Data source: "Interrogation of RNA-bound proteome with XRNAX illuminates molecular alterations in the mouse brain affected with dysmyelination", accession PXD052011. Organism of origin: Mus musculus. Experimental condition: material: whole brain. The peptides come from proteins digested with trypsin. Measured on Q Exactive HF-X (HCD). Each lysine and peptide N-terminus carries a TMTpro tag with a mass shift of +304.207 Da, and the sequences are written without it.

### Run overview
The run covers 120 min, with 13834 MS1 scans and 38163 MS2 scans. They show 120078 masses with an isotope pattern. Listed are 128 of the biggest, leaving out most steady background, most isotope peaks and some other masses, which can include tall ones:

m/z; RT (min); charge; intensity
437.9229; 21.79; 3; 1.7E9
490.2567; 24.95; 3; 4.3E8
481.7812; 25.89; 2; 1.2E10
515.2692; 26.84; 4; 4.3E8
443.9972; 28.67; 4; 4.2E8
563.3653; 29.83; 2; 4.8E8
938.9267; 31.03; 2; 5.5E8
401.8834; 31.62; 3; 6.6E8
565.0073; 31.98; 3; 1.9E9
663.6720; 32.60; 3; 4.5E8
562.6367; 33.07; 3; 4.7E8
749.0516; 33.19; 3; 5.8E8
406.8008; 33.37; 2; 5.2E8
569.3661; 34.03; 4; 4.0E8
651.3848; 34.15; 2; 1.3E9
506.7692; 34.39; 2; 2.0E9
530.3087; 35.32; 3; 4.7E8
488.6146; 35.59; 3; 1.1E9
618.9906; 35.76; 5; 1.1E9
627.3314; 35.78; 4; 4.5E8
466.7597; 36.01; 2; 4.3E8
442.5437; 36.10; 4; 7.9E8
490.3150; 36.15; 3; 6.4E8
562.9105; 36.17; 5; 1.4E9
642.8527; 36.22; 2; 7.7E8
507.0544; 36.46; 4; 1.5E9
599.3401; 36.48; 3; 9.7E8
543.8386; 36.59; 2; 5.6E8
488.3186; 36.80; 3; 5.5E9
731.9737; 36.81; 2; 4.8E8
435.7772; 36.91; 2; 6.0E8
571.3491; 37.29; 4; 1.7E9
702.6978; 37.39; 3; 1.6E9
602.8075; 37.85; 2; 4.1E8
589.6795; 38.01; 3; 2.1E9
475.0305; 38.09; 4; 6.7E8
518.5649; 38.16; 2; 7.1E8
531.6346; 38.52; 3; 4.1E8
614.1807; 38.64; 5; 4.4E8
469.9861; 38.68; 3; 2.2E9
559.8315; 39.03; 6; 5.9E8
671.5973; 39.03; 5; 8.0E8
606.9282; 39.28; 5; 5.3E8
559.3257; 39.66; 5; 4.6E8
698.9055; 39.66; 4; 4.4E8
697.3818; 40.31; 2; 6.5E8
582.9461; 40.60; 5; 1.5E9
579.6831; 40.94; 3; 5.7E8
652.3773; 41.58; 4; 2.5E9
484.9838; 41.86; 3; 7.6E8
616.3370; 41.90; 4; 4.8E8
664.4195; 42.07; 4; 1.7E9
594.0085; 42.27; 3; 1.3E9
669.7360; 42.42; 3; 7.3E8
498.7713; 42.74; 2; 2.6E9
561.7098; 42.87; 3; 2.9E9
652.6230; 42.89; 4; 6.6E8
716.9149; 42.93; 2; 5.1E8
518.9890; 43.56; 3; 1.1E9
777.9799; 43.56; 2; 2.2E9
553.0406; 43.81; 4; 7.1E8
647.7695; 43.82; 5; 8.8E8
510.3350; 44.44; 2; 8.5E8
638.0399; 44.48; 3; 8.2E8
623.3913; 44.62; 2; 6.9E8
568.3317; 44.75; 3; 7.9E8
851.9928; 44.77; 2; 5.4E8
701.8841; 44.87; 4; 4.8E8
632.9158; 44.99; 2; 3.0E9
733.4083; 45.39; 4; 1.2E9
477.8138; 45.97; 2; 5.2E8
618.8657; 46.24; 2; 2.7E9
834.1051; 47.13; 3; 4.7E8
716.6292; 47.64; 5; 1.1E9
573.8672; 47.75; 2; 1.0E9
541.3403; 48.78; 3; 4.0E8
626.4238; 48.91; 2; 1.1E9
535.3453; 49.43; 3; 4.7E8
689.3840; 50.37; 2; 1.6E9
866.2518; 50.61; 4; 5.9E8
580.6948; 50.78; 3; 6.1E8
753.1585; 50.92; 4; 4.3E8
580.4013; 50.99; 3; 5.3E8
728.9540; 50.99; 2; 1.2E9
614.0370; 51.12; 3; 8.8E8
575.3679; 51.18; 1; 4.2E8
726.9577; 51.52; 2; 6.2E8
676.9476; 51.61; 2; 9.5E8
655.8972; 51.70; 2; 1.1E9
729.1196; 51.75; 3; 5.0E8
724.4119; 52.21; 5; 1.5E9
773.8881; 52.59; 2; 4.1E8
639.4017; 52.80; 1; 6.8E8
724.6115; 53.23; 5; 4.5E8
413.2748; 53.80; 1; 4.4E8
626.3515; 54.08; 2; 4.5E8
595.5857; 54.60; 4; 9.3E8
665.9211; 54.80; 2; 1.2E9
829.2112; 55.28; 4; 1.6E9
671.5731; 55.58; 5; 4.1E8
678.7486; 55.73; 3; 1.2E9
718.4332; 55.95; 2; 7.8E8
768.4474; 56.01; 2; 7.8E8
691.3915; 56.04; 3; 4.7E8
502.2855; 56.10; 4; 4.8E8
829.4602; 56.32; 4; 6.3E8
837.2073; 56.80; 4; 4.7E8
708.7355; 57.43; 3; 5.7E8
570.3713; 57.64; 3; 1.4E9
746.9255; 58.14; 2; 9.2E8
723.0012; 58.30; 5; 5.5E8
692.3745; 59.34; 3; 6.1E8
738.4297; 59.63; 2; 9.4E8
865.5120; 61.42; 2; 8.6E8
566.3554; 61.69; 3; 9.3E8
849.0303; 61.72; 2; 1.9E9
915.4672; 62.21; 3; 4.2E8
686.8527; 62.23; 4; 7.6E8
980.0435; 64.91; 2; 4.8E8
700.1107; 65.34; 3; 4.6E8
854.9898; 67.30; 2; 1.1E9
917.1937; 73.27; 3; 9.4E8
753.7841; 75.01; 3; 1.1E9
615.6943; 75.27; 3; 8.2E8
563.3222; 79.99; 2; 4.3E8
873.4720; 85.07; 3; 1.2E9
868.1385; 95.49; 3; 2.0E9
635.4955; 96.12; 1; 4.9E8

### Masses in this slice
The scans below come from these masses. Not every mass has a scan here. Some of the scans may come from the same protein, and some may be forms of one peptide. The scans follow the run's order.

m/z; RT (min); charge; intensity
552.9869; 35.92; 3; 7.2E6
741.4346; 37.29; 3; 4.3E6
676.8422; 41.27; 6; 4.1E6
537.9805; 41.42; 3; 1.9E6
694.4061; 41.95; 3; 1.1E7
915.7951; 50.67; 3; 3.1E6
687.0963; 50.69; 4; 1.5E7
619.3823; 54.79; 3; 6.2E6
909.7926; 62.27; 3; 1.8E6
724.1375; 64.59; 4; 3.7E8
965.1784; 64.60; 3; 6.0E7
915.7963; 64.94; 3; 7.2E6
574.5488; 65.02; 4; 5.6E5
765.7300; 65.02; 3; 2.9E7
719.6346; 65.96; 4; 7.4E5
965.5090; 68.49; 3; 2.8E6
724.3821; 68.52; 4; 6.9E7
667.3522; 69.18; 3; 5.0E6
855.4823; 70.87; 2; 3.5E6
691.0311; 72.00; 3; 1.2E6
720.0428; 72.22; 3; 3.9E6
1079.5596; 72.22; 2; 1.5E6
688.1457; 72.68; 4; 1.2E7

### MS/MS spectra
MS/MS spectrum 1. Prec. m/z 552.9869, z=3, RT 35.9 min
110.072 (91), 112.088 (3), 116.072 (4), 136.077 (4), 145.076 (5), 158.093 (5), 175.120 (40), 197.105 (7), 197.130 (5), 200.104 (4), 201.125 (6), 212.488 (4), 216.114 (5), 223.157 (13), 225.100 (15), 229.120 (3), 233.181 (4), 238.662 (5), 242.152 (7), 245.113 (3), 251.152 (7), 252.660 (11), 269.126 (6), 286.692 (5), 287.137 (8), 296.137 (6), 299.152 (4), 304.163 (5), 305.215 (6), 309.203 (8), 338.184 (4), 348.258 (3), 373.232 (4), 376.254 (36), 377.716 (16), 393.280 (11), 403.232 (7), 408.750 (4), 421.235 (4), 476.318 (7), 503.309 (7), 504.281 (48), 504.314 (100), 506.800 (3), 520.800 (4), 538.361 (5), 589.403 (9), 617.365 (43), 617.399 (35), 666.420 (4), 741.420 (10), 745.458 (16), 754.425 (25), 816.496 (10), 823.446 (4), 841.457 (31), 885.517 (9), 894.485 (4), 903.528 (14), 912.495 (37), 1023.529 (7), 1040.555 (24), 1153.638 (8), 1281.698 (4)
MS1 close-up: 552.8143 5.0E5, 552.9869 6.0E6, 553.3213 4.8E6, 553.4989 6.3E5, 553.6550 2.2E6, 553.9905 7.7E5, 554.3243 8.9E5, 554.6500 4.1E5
Interpretation: AQIQASHITVER
P(correct): 99%
Peaks accounted for: 175.120 is y1; 304.163 is y2; 403.232 is y3; 504.281 is y4; 617.365 is y5; 754.425 is y6; 377.716 is y6^2; 841.457 is y7; 421.235 is y7^2; 912.495 is y8; 1040.555 is y9; 1153.638 is y10; 1281.698 is y11; 376.254 is b1; 504.314 is b2; 617.399 is b3; 745.458 is b4; 816.496 is b5; 903.528 is b6; 520.800 is b7^2; 158.093 is y1-NH3; 287.137 is y2-NH3; 823.446 is y7-H2O; 894.485 is y8-H2O; 1023.529 is y9-NH3; 885.517 is b6-H2O; 348.258 is a1; 476.318 is a2; 589.403 is a3; 197.105 is int SH-CO; 200.104 is int QA; 201.125 is int TV; 223.157 is int HI-CO; 225.100 is int SH; 229.120 is int VE; 242.152 is int QI; 251.152 is int HI; 296.137 is int ASH; 338.184 is int SHI; 110.072 is H immonium; 112.088 is R-NH3 immonium; 305.215 is whole tag

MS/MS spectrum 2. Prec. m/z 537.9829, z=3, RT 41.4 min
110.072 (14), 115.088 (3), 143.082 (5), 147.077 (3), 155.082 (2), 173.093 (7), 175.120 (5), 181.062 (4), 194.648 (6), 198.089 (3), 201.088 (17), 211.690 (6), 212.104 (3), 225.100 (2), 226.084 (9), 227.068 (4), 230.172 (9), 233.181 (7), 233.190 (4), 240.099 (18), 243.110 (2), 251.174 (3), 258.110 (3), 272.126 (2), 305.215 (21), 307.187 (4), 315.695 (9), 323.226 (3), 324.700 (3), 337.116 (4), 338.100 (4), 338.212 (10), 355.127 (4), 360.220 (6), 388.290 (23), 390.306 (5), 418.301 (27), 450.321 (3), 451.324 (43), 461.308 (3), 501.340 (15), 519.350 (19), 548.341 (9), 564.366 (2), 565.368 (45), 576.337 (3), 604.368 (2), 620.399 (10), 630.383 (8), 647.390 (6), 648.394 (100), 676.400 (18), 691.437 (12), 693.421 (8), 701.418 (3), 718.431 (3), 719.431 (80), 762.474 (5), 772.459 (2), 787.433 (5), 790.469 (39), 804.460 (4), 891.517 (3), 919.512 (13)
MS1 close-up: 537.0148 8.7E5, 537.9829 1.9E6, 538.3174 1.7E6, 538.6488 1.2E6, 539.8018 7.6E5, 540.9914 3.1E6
Interpretation: LTEAAEQNK
P(correct): 99%
Peaks accounted for: 451.324 is y1; 565.368 is y2; 693.421 is y3; 418.301 is b1; 519.350 is b2; 648.394 is b3; 719.431 is b4; 790.469 is b5; 919.512 is b6; 548.341 is y2-NH3; 676.400 is y3-NH3; 804.460 is y4-H2O; 501.340 is b2-H2O; 630.383 is b3-H2O; 701.418 is b4-H2O; 772.459 is b5-H2O; 390.306 is a1; 620.399 is a3; 691.437 is a4; 762.474 is a5; 891.517 is a6; 115.088 is int AA-CO; 143.082 is int AA; 173.093 is int EA-CO; 201.088 is int EA; 240.099 is int EQ-H2O; 243.110 is int QN; 258.110 is int EQ; 272.126 is int EAA; 305.215 is whole tag

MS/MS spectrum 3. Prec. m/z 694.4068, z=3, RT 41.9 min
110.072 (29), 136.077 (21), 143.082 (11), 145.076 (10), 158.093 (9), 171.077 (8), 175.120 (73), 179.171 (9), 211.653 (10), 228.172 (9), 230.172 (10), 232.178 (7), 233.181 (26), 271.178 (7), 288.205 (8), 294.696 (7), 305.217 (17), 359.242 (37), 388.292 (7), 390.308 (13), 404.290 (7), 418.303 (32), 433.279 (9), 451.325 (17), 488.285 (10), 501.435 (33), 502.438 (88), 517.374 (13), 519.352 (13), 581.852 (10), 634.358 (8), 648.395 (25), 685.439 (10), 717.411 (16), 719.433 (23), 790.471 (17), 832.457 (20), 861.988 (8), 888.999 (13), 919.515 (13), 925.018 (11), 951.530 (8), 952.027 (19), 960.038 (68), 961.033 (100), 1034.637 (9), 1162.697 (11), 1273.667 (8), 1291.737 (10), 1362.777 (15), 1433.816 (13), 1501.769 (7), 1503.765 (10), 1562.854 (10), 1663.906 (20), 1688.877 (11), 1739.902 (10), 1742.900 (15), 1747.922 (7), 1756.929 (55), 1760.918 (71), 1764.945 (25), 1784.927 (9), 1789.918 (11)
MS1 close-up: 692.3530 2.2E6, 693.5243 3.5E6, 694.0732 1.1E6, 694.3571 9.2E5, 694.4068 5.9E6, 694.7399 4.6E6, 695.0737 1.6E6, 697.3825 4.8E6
Against scan 2, this peptide measures about 469.27 Da heavier. The peaks in common include scan 2's b1, b2, b3, b4, b5 and b6. Shifted by that mass: that scan's y2 to 1034.637 (y6 here), y3 to 1162.697 (y7 here).
Interpretation: LTEAAEQNKEAIR
P(correct): 99%
Peaks accounted for: 175.120 is y1; 288.205 is y2; 359.242 is y3; 488.285 is y4; 1034.637 is y6; 1162.697 is y7; 581.852 is y7^2; 1291.737 is y8; 1362.777 is y9; 1433.816 is y10; 717.411 is y10^2; 1562.854 is y11; 1663.906 is y12; 832.457 is y12^2; 418.303 is b1; 519.352 is b2; 648.395 is b3; 719.433 is b4; 790.471 is b5; 919.515 is b6; 861.988 is b10^2; 158.093 is y1-NH3; 271.178 is y2-NH3; 888.999 is b11-NH3^2; 390.308 is a1; 305.217 is whole tag

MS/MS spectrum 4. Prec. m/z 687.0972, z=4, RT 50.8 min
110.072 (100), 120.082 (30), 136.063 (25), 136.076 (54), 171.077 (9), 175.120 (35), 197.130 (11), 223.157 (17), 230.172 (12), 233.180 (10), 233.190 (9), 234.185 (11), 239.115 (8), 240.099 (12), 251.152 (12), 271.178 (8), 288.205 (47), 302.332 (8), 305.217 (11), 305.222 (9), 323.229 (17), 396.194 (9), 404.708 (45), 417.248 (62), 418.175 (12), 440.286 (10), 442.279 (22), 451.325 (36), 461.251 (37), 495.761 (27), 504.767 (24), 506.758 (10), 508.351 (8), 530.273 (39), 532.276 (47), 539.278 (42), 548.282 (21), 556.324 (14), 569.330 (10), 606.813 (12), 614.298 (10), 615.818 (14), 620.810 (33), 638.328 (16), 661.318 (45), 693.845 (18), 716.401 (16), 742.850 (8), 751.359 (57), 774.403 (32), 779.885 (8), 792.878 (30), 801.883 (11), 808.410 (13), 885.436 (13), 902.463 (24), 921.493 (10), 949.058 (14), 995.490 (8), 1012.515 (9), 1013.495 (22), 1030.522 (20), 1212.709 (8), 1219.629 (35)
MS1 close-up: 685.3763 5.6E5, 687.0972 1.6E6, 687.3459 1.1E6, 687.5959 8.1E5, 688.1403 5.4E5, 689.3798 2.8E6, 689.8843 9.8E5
Interpretation: HNHDLSSYQDTIQQLEN(+0.98)ELR
P(correct): 99%
Peaks accounted for: 175.120 is y1; 288.205 is y2; 417.248 is y3; 532.276 is y4; 661.318 is y5; 774.403 is y6; 902.463 is y7; 1030.522 is y8; 442.279 is b1; 556.324 is b2; 808.410 is b4; 404.708 is b4^2; 921.493 is b5; 461.251 is b5^2; 504.767 is b6^2; 548.282 is b7^2; 693.845 is b9^2; 751.359 is b10^2; 801.883 is b11^2; 271.178 is y2-NH3; 885.436 is y7-NH3; 1012.515 is y8-H2O; 1013.495 is y8-NH3; 506.758 is y8-H2O^2; 396.194 is b4-NH3^2; 495.761 is b6-H2O^2; 539.278 is b7-H2O^2; 620.810 is b8-H2O^2; 742.850 is b10-NH3^2; 792.878 is b11-H2O^2; 110.072 is H immonium; 136.076 is Y immonium; 305.217 is whole tag

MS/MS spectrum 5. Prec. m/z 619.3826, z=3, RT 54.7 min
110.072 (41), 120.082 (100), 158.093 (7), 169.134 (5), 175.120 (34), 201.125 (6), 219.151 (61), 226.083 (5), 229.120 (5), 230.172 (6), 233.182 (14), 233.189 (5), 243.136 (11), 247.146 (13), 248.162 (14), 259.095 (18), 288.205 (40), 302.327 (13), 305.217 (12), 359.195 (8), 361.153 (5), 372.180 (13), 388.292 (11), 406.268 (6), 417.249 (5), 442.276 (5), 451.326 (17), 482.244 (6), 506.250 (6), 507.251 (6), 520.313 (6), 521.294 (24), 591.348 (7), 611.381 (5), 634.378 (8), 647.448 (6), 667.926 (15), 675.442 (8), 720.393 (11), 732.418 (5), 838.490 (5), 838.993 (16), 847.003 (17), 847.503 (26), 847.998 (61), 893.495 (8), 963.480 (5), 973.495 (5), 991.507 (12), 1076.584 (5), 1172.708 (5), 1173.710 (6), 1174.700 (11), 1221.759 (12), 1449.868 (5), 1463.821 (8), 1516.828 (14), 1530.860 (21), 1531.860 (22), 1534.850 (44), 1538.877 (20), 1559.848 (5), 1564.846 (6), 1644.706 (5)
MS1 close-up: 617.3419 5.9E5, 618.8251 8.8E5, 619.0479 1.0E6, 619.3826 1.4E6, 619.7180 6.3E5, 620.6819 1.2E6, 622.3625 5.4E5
Interpretation: TDISTALKEIR with an M+1 precursor
P(correct): 99%
Peaks accounted for: 175.120 is y1; 288.205 is y2; 417.249 is y3; 1221.759 is y8; 611.381 is y8^2; 667.926 is y9^2; 1449.868 is y10; 406.268 is b1; 521.294 is b2; 634.378 is b3; 893.495 is b6; 158.093 is y1-NH3; 305.217 is whole tag

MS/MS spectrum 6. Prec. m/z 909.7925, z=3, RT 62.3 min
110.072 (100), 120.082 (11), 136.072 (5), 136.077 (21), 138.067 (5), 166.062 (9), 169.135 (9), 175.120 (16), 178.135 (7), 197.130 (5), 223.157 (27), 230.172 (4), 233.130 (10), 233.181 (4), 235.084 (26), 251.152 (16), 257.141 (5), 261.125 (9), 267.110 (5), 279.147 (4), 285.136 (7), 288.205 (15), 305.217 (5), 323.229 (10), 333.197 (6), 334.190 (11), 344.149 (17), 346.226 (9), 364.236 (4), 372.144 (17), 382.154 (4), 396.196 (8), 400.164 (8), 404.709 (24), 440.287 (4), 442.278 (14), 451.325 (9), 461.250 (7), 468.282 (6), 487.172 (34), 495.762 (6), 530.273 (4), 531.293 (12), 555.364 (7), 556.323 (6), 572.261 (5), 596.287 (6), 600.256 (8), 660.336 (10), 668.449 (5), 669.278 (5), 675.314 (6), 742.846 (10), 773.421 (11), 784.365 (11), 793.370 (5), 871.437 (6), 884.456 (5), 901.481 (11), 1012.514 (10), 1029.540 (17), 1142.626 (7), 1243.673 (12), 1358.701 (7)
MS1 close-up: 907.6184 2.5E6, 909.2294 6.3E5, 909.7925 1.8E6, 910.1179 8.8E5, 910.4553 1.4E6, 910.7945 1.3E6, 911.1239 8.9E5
Relative to scan 4, the neutral mass is about 18.00 Da lighter. Shared peaks include that scan's b1, b2, b4^2, b5^2, y1 and y2.
Interpretation: HNHDLSSYQ(-17.03)DTIQQLENELR
P(correct): 70%
Other candidates: other [30%]
Peaks accounted for: 175.120 is y1; 288.205 is y2; 531.293 is y4; 660.336 is y5; 773.421 is y6; 901.481 is y7; 1029.540 is y8; 1142.626 is y9; 1243.673 is y10; 1358.701 is y11; 442.278 is b1; 556.323 is b2; 404.709 is b4^2; 461.250 is b5^2; 742.846 is b10^2; 793.370 is b11^2; 257.141 is y4-H2O^2; 884.456 is y7-NH3; 1012.514 is y8-NH3; 396.196 is b4-NH3^2; 495.762 is b6-H2O^2; 784.365 is b11-H2O^2; 110.072 is H immonium; 136.077 is Y immonium; 305.217 is whole tag

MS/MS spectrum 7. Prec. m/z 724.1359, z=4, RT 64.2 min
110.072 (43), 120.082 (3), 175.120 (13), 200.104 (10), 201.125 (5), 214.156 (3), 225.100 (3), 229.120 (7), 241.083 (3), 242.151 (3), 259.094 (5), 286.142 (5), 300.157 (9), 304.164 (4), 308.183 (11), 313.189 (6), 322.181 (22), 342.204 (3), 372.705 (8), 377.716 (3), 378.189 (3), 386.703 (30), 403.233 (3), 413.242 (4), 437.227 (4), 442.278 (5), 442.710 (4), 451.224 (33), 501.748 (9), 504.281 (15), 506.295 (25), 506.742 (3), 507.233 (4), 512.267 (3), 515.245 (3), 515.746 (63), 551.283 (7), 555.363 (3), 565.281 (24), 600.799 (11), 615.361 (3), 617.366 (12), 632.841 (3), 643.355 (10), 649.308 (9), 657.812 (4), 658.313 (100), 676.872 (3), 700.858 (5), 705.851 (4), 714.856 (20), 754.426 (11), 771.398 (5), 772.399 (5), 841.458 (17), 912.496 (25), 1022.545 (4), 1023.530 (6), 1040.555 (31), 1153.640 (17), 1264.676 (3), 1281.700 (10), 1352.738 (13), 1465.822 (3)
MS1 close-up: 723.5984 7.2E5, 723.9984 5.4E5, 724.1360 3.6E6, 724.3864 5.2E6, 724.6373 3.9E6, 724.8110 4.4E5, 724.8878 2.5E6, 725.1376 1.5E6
Compared with scan 1, the neutral mass is about 1236.58 Da heavier. Shared peaks include that scan's y5, y6, y6^2, y7, y8, y9, y10 and y11.
Interpretation: SNHEEEVADLLAQIQASHITVER
P(correct): 99%
Peaks accounted for: 175.120 is y1; 304.164 is y2; 403.233 is y3; 504.281 is y4; 617.366 is y5; 754.426 is y6; 377.716 is y6^2; 841.458 is y7; 912.496 is y8; 1040.555 is y9; 1153.640 is y10; 1281.700 is y11; 1352.738 is y12; 676.872 is y12^2; 1465.822 is y13; 506.295 is b2; 643.355 is b3; 322.181 is b3^2; 772.399 is b4; 386.703 is b4^2; 451.224 is b5^2; 515.746 is b6^2; 565.281 is b7^2; 600.799 is b8^2; 658.313 is b9^2; 714.856 is b10^2; 771.398 is b11^2; 1022.545 is y9-H2O; 1023.530 is y9-NH3; 512.267 is y9-NH3^2; 1264.676 is y11-NH3; 632.841 is y11-NH3^2; 378.189 is b4-NH3^2; 442.710 is b5-NH3^2; 506.742 is b6-H2O^2; 507.233 is b6-NH3^2; 649.308 is b9-H2O^2; 705.851 is b10-H2O^2; 615.361 is a3; 200.104 is int AQ; 201.125 is int TV; 214.156 is int QI-CO; 225.100 is int SH; 229.120 is int EV; 241.083 is int EE-H2O; 242.151 is int QI; 259.094 is int EE; 286.142 is int VAD; 300.157 is int EVA; 313.189 is int LAQ; 342.204 is int DLL; 413.242 is int ADLL; 110.072 is H immonium

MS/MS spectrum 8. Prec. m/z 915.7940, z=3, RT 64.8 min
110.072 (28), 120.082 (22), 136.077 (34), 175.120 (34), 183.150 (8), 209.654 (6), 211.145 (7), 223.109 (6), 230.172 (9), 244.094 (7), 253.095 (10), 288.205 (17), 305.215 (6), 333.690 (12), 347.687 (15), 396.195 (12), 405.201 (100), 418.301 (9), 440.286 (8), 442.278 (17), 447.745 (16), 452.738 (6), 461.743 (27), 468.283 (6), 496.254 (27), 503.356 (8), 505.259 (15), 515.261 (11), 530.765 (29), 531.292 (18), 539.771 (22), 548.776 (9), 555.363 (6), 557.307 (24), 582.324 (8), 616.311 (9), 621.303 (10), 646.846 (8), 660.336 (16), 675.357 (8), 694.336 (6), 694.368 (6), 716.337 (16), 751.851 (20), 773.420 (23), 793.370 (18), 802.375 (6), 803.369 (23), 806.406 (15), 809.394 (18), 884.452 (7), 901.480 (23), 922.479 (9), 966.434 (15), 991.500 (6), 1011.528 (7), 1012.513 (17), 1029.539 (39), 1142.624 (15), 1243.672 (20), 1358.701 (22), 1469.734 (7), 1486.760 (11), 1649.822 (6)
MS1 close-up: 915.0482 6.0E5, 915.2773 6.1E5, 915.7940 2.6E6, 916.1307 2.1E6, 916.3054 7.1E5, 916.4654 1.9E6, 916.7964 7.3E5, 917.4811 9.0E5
The same neutral mass as scan 4, at another charge, but 14 min later. A modification may sit on another residue here, which would move the fragments between the two sites. Recurring here: scan 4's b1, y1 and y2.
Interpretation: HN(+0.98)HDLSSYQDTIQQLENELR
P(correct): 99%
Peaks accounted for: 175.120 is y1; 288.205 is y2; 531.292 is y4; 660.336 is y5; 773.420 is y6; 901.480 is y7; 1029.539 is y8; 1142.624 is y9; 1243.672 is y10; 1358.701 is y11; 1486.760 is y12; 1649.822 is y13; 442.278 is b1; 557.307 is b2; 694.368 is b3; 347.687 is b3^2; 809.394 is b4; 405.201 is b4^2; 922.479 is b5; 461.743 is b5^2; 505.259 is b6^2; 548.776 is b7^2; 694.336 is b9^2; 751.851 is b10^2; 802.375 is b11^2; 884.452 is y7-NH3; 1011.528 is y8-H2O; 1012.513 is y8-NH3; 1469.734 is y12-NH3; 396.195 is b4-H2O^2; 452.738 is b5-H2O^2; 991.500 is b6-H2O; 496.254 is b6-H2O^2; 539.771 is b7-H2O^2; 621.303 is b8-H2O^2; 793.370 is b11-H2O^2; 244.094 is int QD; 253.095 is int N(+0.98)H; 110.072 is H immonium; 136.077 is Y immonium; 305.215 is whole tag

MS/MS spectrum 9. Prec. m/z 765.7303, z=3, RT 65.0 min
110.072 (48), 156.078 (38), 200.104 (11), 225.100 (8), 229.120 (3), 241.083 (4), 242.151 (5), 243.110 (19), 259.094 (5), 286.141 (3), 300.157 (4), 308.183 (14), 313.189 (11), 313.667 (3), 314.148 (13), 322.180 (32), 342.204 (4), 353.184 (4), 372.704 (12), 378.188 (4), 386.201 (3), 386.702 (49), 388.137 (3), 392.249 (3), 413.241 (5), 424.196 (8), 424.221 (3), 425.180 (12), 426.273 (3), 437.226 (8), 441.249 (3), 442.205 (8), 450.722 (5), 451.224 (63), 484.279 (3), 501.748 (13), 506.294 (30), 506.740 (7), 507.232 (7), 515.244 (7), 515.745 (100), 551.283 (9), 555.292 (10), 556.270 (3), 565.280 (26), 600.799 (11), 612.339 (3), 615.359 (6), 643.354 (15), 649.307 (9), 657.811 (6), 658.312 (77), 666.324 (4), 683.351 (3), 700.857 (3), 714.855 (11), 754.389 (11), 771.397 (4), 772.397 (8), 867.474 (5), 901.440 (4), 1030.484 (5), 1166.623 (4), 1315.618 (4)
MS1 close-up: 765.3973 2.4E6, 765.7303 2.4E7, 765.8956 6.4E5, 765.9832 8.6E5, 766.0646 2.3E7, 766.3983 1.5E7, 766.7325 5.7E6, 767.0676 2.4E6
Against scan 7, this peptide measures about 598.35 Da lighter. Recurring here: scan 7's b4^2, b5^2, b6^2, b7^2, b8^2, b9^2, b10^2 and b11^2. Moved by the same mass: that scan's y6 to 156.078 (y1 here), y7 to 243.110 (y2 here), y8 to 314.148 (y3 here), y9 to 442.205 (y4 here), y10 to 555.292 (y5 here).
Interpretation: SNHEEEVADLLAQIQASH
P(correct): 99%
Peaks accounted for: 156.078 is y1; 243.110 is y2; 314.148 is y3; 442.205 is y4; 555.292 is y5; 683.351 is y6; 754.389 is y7; 867.474 is y8; 1166.623 is y11; 392.249 is b1; 506.294 is b2; 643.354 is b3; 322.180 is b3^2; 772.397 is b4; 386.702 is b4^2; 901.440 is b5; 451.224 is b5^2; 1030.484 is b6; 515.745 is b6^2; 565.280 is b7^2; 600.799 is b8^2; 1315.618 is b9; 658.312 is b9^2; 714.855 is b10^2; 771.397 is b11^2; 225.100 is y2-H2O; 424.196 is y4-H2O; 425.180 is y4-NH3; 666.324 is y6-NH3; 313.667 is b3-NH3^2; 378.188 is b4-NH3^2; 506.740 is b6-H2O^2; 507.232 is b6-NH3^2; 556.270 is b7-H2O^2; 649.307 is b9-H2O^2; 615.359 is a3; 200.104 is int AQ; 229.120 is int EV; 241.083 is int EE-H2O; 242.151 is int QI; 259.094 is int EE; 286.141 is int VAD; 300.157 is int EVA; 313.189 is int LAQ; 342.204 is int DLL; 388.137 is int EEE; 413.241 is int ADLL; 426.273 is int LLAQ; 441.249 is int AQIQ; 110.072 is H immonium

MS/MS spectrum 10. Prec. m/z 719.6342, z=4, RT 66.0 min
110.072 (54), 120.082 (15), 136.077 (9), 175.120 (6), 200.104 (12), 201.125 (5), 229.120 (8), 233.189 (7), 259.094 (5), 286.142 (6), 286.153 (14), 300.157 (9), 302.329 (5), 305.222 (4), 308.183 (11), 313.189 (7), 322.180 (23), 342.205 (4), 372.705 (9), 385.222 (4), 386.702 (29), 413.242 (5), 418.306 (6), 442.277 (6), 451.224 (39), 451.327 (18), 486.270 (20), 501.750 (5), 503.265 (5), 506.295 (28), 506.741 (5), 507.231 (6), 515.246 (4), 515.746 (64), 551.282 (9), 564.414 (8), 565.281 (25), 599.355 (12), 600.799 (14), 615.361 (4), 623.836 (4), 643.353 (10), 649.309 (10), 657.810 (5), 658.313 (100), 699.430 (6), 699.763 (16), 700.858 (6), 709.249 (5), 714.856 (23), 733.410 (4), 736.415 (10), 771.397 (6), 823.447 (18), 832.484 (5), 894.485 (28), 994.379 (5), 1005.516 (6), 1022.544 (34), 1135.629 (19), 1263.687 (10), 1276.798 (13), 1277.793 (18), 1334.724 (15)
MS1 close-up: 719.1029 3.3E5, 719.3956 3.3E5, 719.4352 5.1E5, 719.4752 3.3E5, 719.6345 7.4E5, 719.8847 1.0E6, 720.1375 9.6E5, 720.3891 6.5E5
Against scan 7, the neutral mass is about 18.01 Da lighter. Shared peaks include scan 7's b5^2, b6^2, b7^2, b8^2, b9^2, b10^2, b11^2 and y1. Shifted by that mass: scan 7's y2 to 286.153, y3 to 385.222, y4 to 486.270, y5 to 599.355, y6 to 736.415.
Interpretation: SNHEEEVADLLAQIQASHITVE(-18.01)R
P(correct): 90%
Peaks accounted for: 175.120 is y1; 286.153 is y2; 385.222 is y3; 486.270 is y4; 599.355 is y5; 736.415 is y6; 823.447 is y7; 894.485 is y8; 1022.544 is y9; 1135.629 is y10; 1263.687 is y11; 1334.724 is y12; 506.295 is b2; 643.353 is b3; 322.180 is b3^2; 386.702 is b4^2; 451.224 is b5^2; 515.746 is b6^2; 565.281 is b7^2; 600.799 is b8^2; 658.313 is b9^2; 714.856 is b10^2; 771.397 is b11^2; 1005.516 is y9-NH3; 503.265 is y9-NH3^2; 623.836 is y11-NH3^2; 506.741 is b6-H2O^2; 507.231 is b6-NH3^2; 649.309 is b9-H2O^2; 615.361 is a3; 200.104 is int AQ; 201.125 is int TV; 229.120 is int EV; 259.094 is int EE; 286.142 is int VAD; 300.157 is int EVA; 313.189 is int LAQ; 342.205 is int DLL; 413.242 is int ADLL; 110.072 is H immonium

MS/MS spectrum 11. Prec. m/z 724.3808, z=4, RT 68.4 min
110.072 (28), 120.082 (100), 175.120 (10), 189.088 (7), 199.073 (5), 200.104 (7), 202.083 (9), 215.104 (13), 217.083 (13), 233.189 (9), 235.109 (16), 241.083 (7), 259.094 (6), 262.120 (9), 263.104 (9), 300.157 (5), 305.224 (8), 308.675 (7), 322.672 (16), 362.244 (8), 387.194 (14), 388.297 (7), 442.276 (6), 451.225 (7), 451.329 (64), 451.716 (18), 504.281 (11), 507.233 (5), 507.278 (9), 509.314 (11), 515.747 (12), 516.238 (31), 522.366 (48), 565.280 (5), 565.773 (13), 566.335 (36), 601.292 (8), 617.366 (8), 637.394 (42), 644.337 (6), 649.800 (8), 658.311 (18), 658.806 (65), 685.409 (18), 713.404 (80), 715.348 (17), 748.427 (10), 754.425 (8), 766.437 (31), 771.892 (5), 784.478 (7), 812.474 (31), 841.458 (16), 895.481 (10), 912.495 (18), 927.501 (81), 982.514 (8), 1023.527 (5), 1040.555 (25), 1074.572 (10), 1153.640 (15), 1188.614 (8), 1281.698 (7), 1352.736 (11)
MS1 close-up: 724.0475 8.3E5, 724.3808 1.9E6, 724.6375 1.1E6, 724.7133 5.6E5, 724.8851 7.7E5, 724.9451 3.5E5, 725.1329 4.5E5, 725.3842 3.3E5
Relative to scan 7, this peptide measures about 0.98 Da heavier. Recurring here: scan 7's y5, y6, y7, y8, y9, y10, y11 and y12. Moved by the same mass, divided by the ion's charge: that scan's b2 to 507.278, b3 to 644.337, b3^2 to 322.672, b4^2 to 387.194, b5^2 to 451.716.
Interpretation: SN(+0.98)HEEEVADLLAQIQASHITVER
P(correct): 98%
Peaks accounted for: 175.120 is y1; 504.281 is y4; 617.366 is y5; 754.425 is y6; 841.458 is y7; 912.495 is y8; 1040.555 is y9; 1153.640 is y10; 1281.698 is y11; 1352.736 is y12; 507.278 is b2; 644.337 is b3; 322.672 is b3^2; 387.194 is b4^2; 451.716 is b5^2; 516.238 is b6^2; 565.773 is b7^2; 601.292 is b8^2; 658.806 is b9^2; 715.348 is b10^2; 771.892 is b11^2; 1023.527 is y9-NH3; 507.233 is b6-H2O^2; 649.800 is b9-H2O^2; 300.157 is int EVA; 110.072 is H immonium

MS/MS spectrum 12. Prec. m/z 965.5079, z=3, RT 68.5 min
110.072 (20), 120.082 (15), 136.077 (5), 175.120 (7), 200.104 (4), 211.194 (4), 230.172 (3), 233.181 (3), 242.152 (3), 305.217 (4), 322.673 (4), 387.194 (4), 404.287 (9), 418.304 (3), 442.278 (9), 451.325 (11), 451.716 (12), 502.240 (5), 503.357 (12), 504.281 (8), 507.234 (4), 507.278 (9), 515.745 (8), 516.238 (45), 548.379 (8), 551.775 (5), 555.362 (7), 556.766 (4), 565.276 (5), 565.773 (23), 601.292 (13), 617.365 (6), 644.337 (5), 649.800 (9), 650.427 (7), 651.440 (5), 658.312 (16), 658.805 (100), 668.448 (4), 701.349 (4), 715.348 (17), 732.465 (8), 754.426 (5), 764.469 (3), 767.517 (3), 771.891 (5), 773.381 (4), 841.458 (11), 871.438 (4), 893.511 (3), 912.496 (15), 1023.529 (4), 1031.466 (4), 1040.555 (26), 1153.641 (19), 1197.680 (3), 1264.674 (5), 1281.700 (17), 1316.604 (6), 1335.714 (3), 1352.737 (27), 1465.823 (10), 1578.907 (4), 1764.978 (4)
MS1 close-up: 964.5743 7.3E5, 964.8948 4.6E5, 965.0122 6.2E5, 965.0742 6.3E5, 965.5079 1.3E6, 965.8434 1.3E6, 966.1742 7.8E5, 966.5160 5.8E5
Same neutral mass as scan 11, at another charge and at about the same time. Recurring here: that scan's y5, y6, y7, y8, y9, y10, y11 and y12.
Interpretation: SN(+0.98)HEEEVADLLAQIQASHITVER
P(correct): 95%
Peaks accounted for: 175.120 is y1; 504.281 is y4; 617.365 is y5; 754.426 is y6; 841.458 is y7; 912.496 is y8; 1040.555 is y9; 1153.641 is y10; 1281.700 is y11; 1352.737 is y12; 1465.823 is y13; 1578.907 is y14; 1764.978 is y16; 507.278 is b2; 644.337 is b3; 322.673 is b3^2; 773.381 is b4; 387.194 is b4^2; 451.716 is b5^2; 1031.466 is b6; 516.238 is b6^2; 565.773 is b7^2; 601.292 is b8^2; 1316.604 is b9; 658.805 is b9^2; 715.348 is b10^2; 771.891 is b11^2; 871.438 is b13^2; 1023.529 is y9-NH3; 1264.674 is y11-NH3; 1335.714 is y12-NH3; 507.234 is b6-H2O^2; 556.766 is b7-H2O^2; 649.800 is b9-H2O^2; 200.104 is int AQ; 242.152 is int QI; 110.072 is H immonium; 305.217 is whole tag

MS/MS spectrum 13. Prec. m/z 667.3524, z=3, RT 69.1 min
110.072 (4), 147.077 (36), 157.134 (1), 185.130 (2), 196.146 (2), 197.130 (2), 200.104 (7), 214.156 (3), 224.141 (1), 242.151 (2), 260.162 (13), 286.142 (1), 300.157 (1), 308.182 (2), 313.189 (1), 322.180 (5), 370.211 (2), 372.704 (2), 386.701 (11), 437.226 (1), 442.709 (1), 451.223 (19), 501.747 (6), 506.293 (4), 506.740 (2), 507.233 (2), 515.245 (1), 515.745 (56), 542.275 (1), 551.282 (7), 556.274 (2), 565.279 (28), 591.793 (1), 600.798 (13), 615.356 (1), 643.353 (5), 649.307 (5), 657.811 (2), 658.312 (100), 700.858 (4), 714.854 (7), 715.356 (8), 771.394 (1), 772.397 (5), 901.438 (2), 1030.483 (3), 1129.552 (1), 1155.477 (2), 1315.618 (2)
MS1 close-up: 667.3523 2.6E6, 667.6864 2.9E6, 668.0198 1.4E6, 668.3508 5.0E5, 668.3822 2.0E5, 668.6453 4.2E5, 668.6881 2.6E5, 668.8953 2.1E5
Compared with scan 9, the neutral mass is about 295.13 Da lighter. The peaks in common include scan 9's b6, b6^2, b7^2, b8^2, b9, b9^2, b10^2 and b11^2. Shifted by that mass: that scan's y4 to 147.077 (y1 here), y5 to 260.162 (y2 here).
Interpretation: SNHEEEVADLLAQIQ
P(correct): 99%
Peaks accounted for: 147.077 is y1; 260.162 is y2; 506.293 is b2; 643.353 is b3; 322.180 is b3^2; 772.397 is b4; 386.701 is b4^2; 901.438 is b5; 451.223 is b5^2; 1030.483 is b6; 515.745 is b6^2; 1129.552 is b7; 565.279 is b7^2; 600.798 is b8^2; 1315.618 is b9; 658.312 is b9^2; 714.854 is b10^2; 771.394 is b11^2; 242.151 is y2-H2O; 370.211 is y3-H2O; 442.709 is b5-NH3^2; 506.740 is b6-H2O^2; 507.233 is b6-NH3^2; 556.274 is b7-H2O^2; 591.793 is b8-H2O^2; 649.307 is b9-H2O^2; 615.356 is a3; 157.134 is int LA-CO; 185.130 is int LA; 200.104 is int AQ; 286.142 is int VAD; 300.157 is int EVA; 313.189 is int LAQ; 110.072 is H immonium; 715.356 is b10^2 iso1

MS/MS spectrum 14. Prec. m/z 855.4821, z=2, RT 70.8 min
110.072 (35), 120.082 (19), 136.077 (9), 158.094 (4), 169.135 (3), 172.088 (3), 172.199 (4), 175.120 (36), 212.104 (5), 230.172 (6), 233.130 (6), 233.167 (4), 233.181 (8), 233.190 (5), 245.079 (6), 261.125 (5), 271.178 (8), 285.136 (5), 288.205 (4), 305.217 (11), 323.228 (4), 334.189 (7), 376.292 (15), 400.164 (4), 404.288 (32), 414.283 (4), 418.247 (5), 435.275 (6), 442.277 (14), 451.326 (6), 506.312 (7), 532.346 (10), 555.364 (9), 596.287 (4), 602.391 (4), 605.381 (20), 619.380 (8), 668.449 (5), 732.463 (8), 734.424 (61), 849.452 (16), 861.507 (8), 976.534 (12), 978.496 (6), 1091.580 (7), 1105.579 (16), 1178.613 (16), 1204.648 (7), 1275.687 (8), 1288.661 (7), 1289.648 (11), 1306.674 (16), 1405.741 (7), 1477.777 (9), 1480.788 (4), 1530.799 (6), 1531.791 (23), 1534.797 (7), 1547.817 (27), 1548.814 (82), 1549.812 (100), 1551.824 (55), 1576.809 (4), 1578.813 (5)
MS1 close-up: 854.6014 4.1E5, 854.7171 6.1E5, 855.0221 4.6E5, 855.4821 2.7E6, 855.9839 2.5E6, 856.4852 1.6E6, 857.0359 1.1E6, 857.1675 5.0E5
Interpretation: VQSLQ(+0.98)DEVAFLR
P(correct): 99%
Peaks accounted for: 175.120 is y1; 288.205 is y2; 435.275 is y3; 506.312 is y4; 605.381 is y5; 734.424 is y6; 849.452 is y7; 978.496 is y8; 1091.580 is y9; 1178.613 is y10; 1306.674 is y11; 404.288 is b1; 532.346 is b2; 619.380 is b3; 732.463 is b4; 861.507 is b5; 976.534 is b6; 1105.579 is b7; 1204.648 is b8; 1275.687 is b9; 158.094 is y1-NH3; 271.178 is y2-NH3; 418.247 is y3-NH3; 1288.661 is y11-H2O; 1289.648 is y11-NH3; 376.292 is a1; 245.079 is int Q(+0.98)D; 120.082 is F immonium; 305.217 is whole tag

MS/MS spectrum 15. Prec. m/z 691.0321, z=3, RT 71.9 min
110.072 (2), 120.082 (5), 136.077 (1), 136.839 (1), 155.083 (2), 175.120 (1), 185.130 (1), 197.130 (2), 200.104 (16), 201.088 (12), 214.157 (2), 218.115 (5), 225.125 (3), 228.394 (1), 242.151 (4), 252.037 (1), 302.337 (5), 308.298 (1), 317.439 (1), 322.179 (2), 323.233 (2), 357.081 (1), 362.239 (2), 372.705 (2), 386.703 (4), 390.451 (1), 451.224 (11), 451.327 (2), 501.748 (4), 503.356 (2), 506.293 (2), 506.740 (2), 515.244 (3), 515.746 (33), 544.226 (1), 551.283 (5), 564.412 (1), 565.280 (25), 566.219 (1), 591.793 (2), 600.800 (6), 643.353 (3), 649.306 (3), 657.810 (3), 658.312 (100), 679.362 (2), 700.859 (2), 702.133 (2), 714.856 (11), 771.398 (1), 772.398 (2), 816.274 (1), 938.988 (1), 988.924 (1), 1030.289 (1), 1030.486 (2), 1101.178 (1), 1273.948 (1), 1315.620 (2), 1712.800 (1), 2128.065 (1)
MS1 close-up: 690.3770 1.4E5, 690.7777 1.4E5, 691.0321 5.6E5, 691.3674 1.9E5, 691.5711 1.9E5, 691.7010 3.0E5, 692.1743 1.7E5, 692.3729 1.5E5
Against scan 13, the neutral mass is about 71.04 Da heavier. Recurring here: scan 13's b6, b6^2, b7^2, b8^2, b9, b9^2, b10^2 and b11^2. Moved by the same mass: scan 13's y1 to 218.115 (y2 here).
Interpretation: SNHEEEVADLLAQIQA
P(correct): 99%
Peaks accounted for: 218.115 is y2; 506.293 is b2; 643.353 is b3; 322.179 is b3^2; 772.398 is b4; 386.703 is b4^2; 451.224 is b5^2; 1030.486 is b6; 515.746 is b6^2; 565.280 is b7^2; 600.800 is b8^2; 1315.620 is b9; 658.312 is b9^2; 714.856 is b10^2; 771.398 is b11^2; 200.104 is y2-H2O; 201.088 is y2-NH3; 506.740 is b6-H2O^2; 591.793 is b8-H2O^2; 649.306 is b9-H2O^2; 185.130 is int LA; 214.157 is int QI-CO; 242.151 is int QI; 110.072 is H immonium

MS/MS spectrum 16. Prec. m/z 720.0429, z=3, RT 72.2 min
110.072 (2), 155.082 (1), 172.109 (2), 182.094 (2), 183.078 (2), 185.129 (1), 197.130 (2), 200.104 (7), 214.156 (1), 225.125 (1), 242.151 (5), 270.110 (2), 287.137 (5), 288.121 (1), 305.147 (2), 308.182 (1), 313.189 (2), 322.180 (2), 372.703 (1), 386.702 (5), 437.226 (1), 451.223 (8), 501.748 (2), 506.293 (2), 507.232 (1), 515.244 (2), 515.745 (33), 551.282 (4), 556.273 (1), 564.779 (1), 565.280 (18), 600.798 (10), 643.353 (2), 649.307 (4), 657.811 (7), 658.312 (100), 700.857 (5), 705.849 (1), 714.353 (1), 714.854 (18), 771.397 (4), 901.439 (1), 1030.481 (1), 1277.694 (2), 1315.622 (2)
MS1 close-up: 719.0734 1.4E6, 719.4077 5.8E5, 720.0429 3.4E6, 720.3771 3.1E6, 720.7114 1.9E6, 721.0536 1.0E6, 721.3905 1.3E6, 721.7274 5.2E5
Compared with scan 15, the neutral mass is about 87.03 Da heavier. Recurring here: scan 15's b6, b6^2, b7^2, b8^2, b9, b9^2, b10^2 and b11^2. Moved by the same mass: scan 15's y2 to 305.147 (y3 here).
Interpretation: SNHEEEVADLLAQIQAS
P(correct): 99%
Peaks accounted for: 305.147 is y3; 506.293 is b2; 643.353 is b3; 322.180 is b3^2; 386.702 is b4^2; 901.439 is b5; 451.223 is b5^2; 1030.481 is b6; 515.745 is b6^2; 565.280 is b7^2; 600.798 is b8^2; 1315.622 is b9; 658.312 is b9^2; 714.854 is b10^2; 771.397 is b11^2; 287.137 is y3-H2O; 288.121 is y3-NH3; 507.232 is b6-NH3^2; 556.273 is b7-H2O^2; 649.307 is b9-H2O^2; 705.849 is b10-H2O^2; 172.109 is int AQ-CO; 185.129 is int LA; 200.104 is int AQ; 214.156 is int QI-CO; 242.151 is int QI; 313.189 is int LAQ; 110.072 is H immonium

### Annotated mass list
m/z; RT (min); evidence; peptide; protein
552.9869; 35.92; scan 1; AQIQASHITVER; Nefm
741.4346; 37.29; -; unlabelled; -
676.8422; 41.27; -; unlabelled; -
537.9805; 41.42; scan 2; LTEAAEQNK; Nefm
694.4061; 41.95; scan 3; LTEAAEQNKEAIR; Nefm
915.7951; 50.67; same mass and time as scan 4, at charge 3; HNHDLSSYQDTIQQLEN(+0.98)ELR; Nefm
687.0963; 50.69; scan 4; HNHDLSSYQDTIQQLEN(+0.98)ELR; Nefm
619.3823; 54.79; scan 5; TDISTALKEIR with an M+1 precursor; Nefm
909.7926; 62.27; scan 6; HNHDLSSYQ(-17.03)DTIQQLENELR (uncertain); Nefm, if the peptide is right
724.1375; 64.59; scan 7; SNHEEEVADLLAQIQASHITVER; Nefm
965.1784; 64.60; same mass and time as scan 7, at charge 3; SNHEEEVADLLAQIQASHITVER; Nefm
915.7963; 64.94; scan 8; HN(+0.98)HDLSSYQDTIQQLENELR; Nefm
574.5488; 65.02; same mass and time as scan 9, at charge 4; SNHEEEVADLLAQIQASH; Nefm
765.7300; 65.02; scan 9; SNHEEEVADLLAQIQASH; Nefm
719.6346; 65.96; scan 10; SNHEEEVADLLAQIQASHITVE(-18.01)R; Nefm
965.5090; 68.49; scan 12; SN(+0.98)HEEEVADLLAQIQASHITVER; Nefm
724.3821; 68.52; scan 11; SN(+0.98)HEEEVADLLAQIQASHITVER; Nefm
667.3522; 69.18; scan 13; SNHEEEVADLLAQIQ; Nefm
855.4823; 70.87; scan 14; VQSLQ(+0.98)DEVAFLR; Nefm
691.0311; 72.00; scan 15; SNHEEEVADLLAQIQA; Nefm
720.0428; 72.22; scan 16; SNHEEEVADLLAQIQAS; Nefm
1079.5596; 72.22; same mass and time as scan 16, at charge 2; SNHEEEVADLLAQIQAS; Nefm
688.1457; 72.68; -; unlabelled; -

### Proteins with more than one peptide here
- Scans 1, 2, 3, 4, 5, 7, 8, 9, 10, 11, 12, 13, 14, 15 and 16: 11 peptides of Neurofilament medium polypeptide (Nefm, P08553). These scans cover residues 222-256, 262-272, 297-309 and 350-369 of its 848 residues. Scan 6 may belong here too.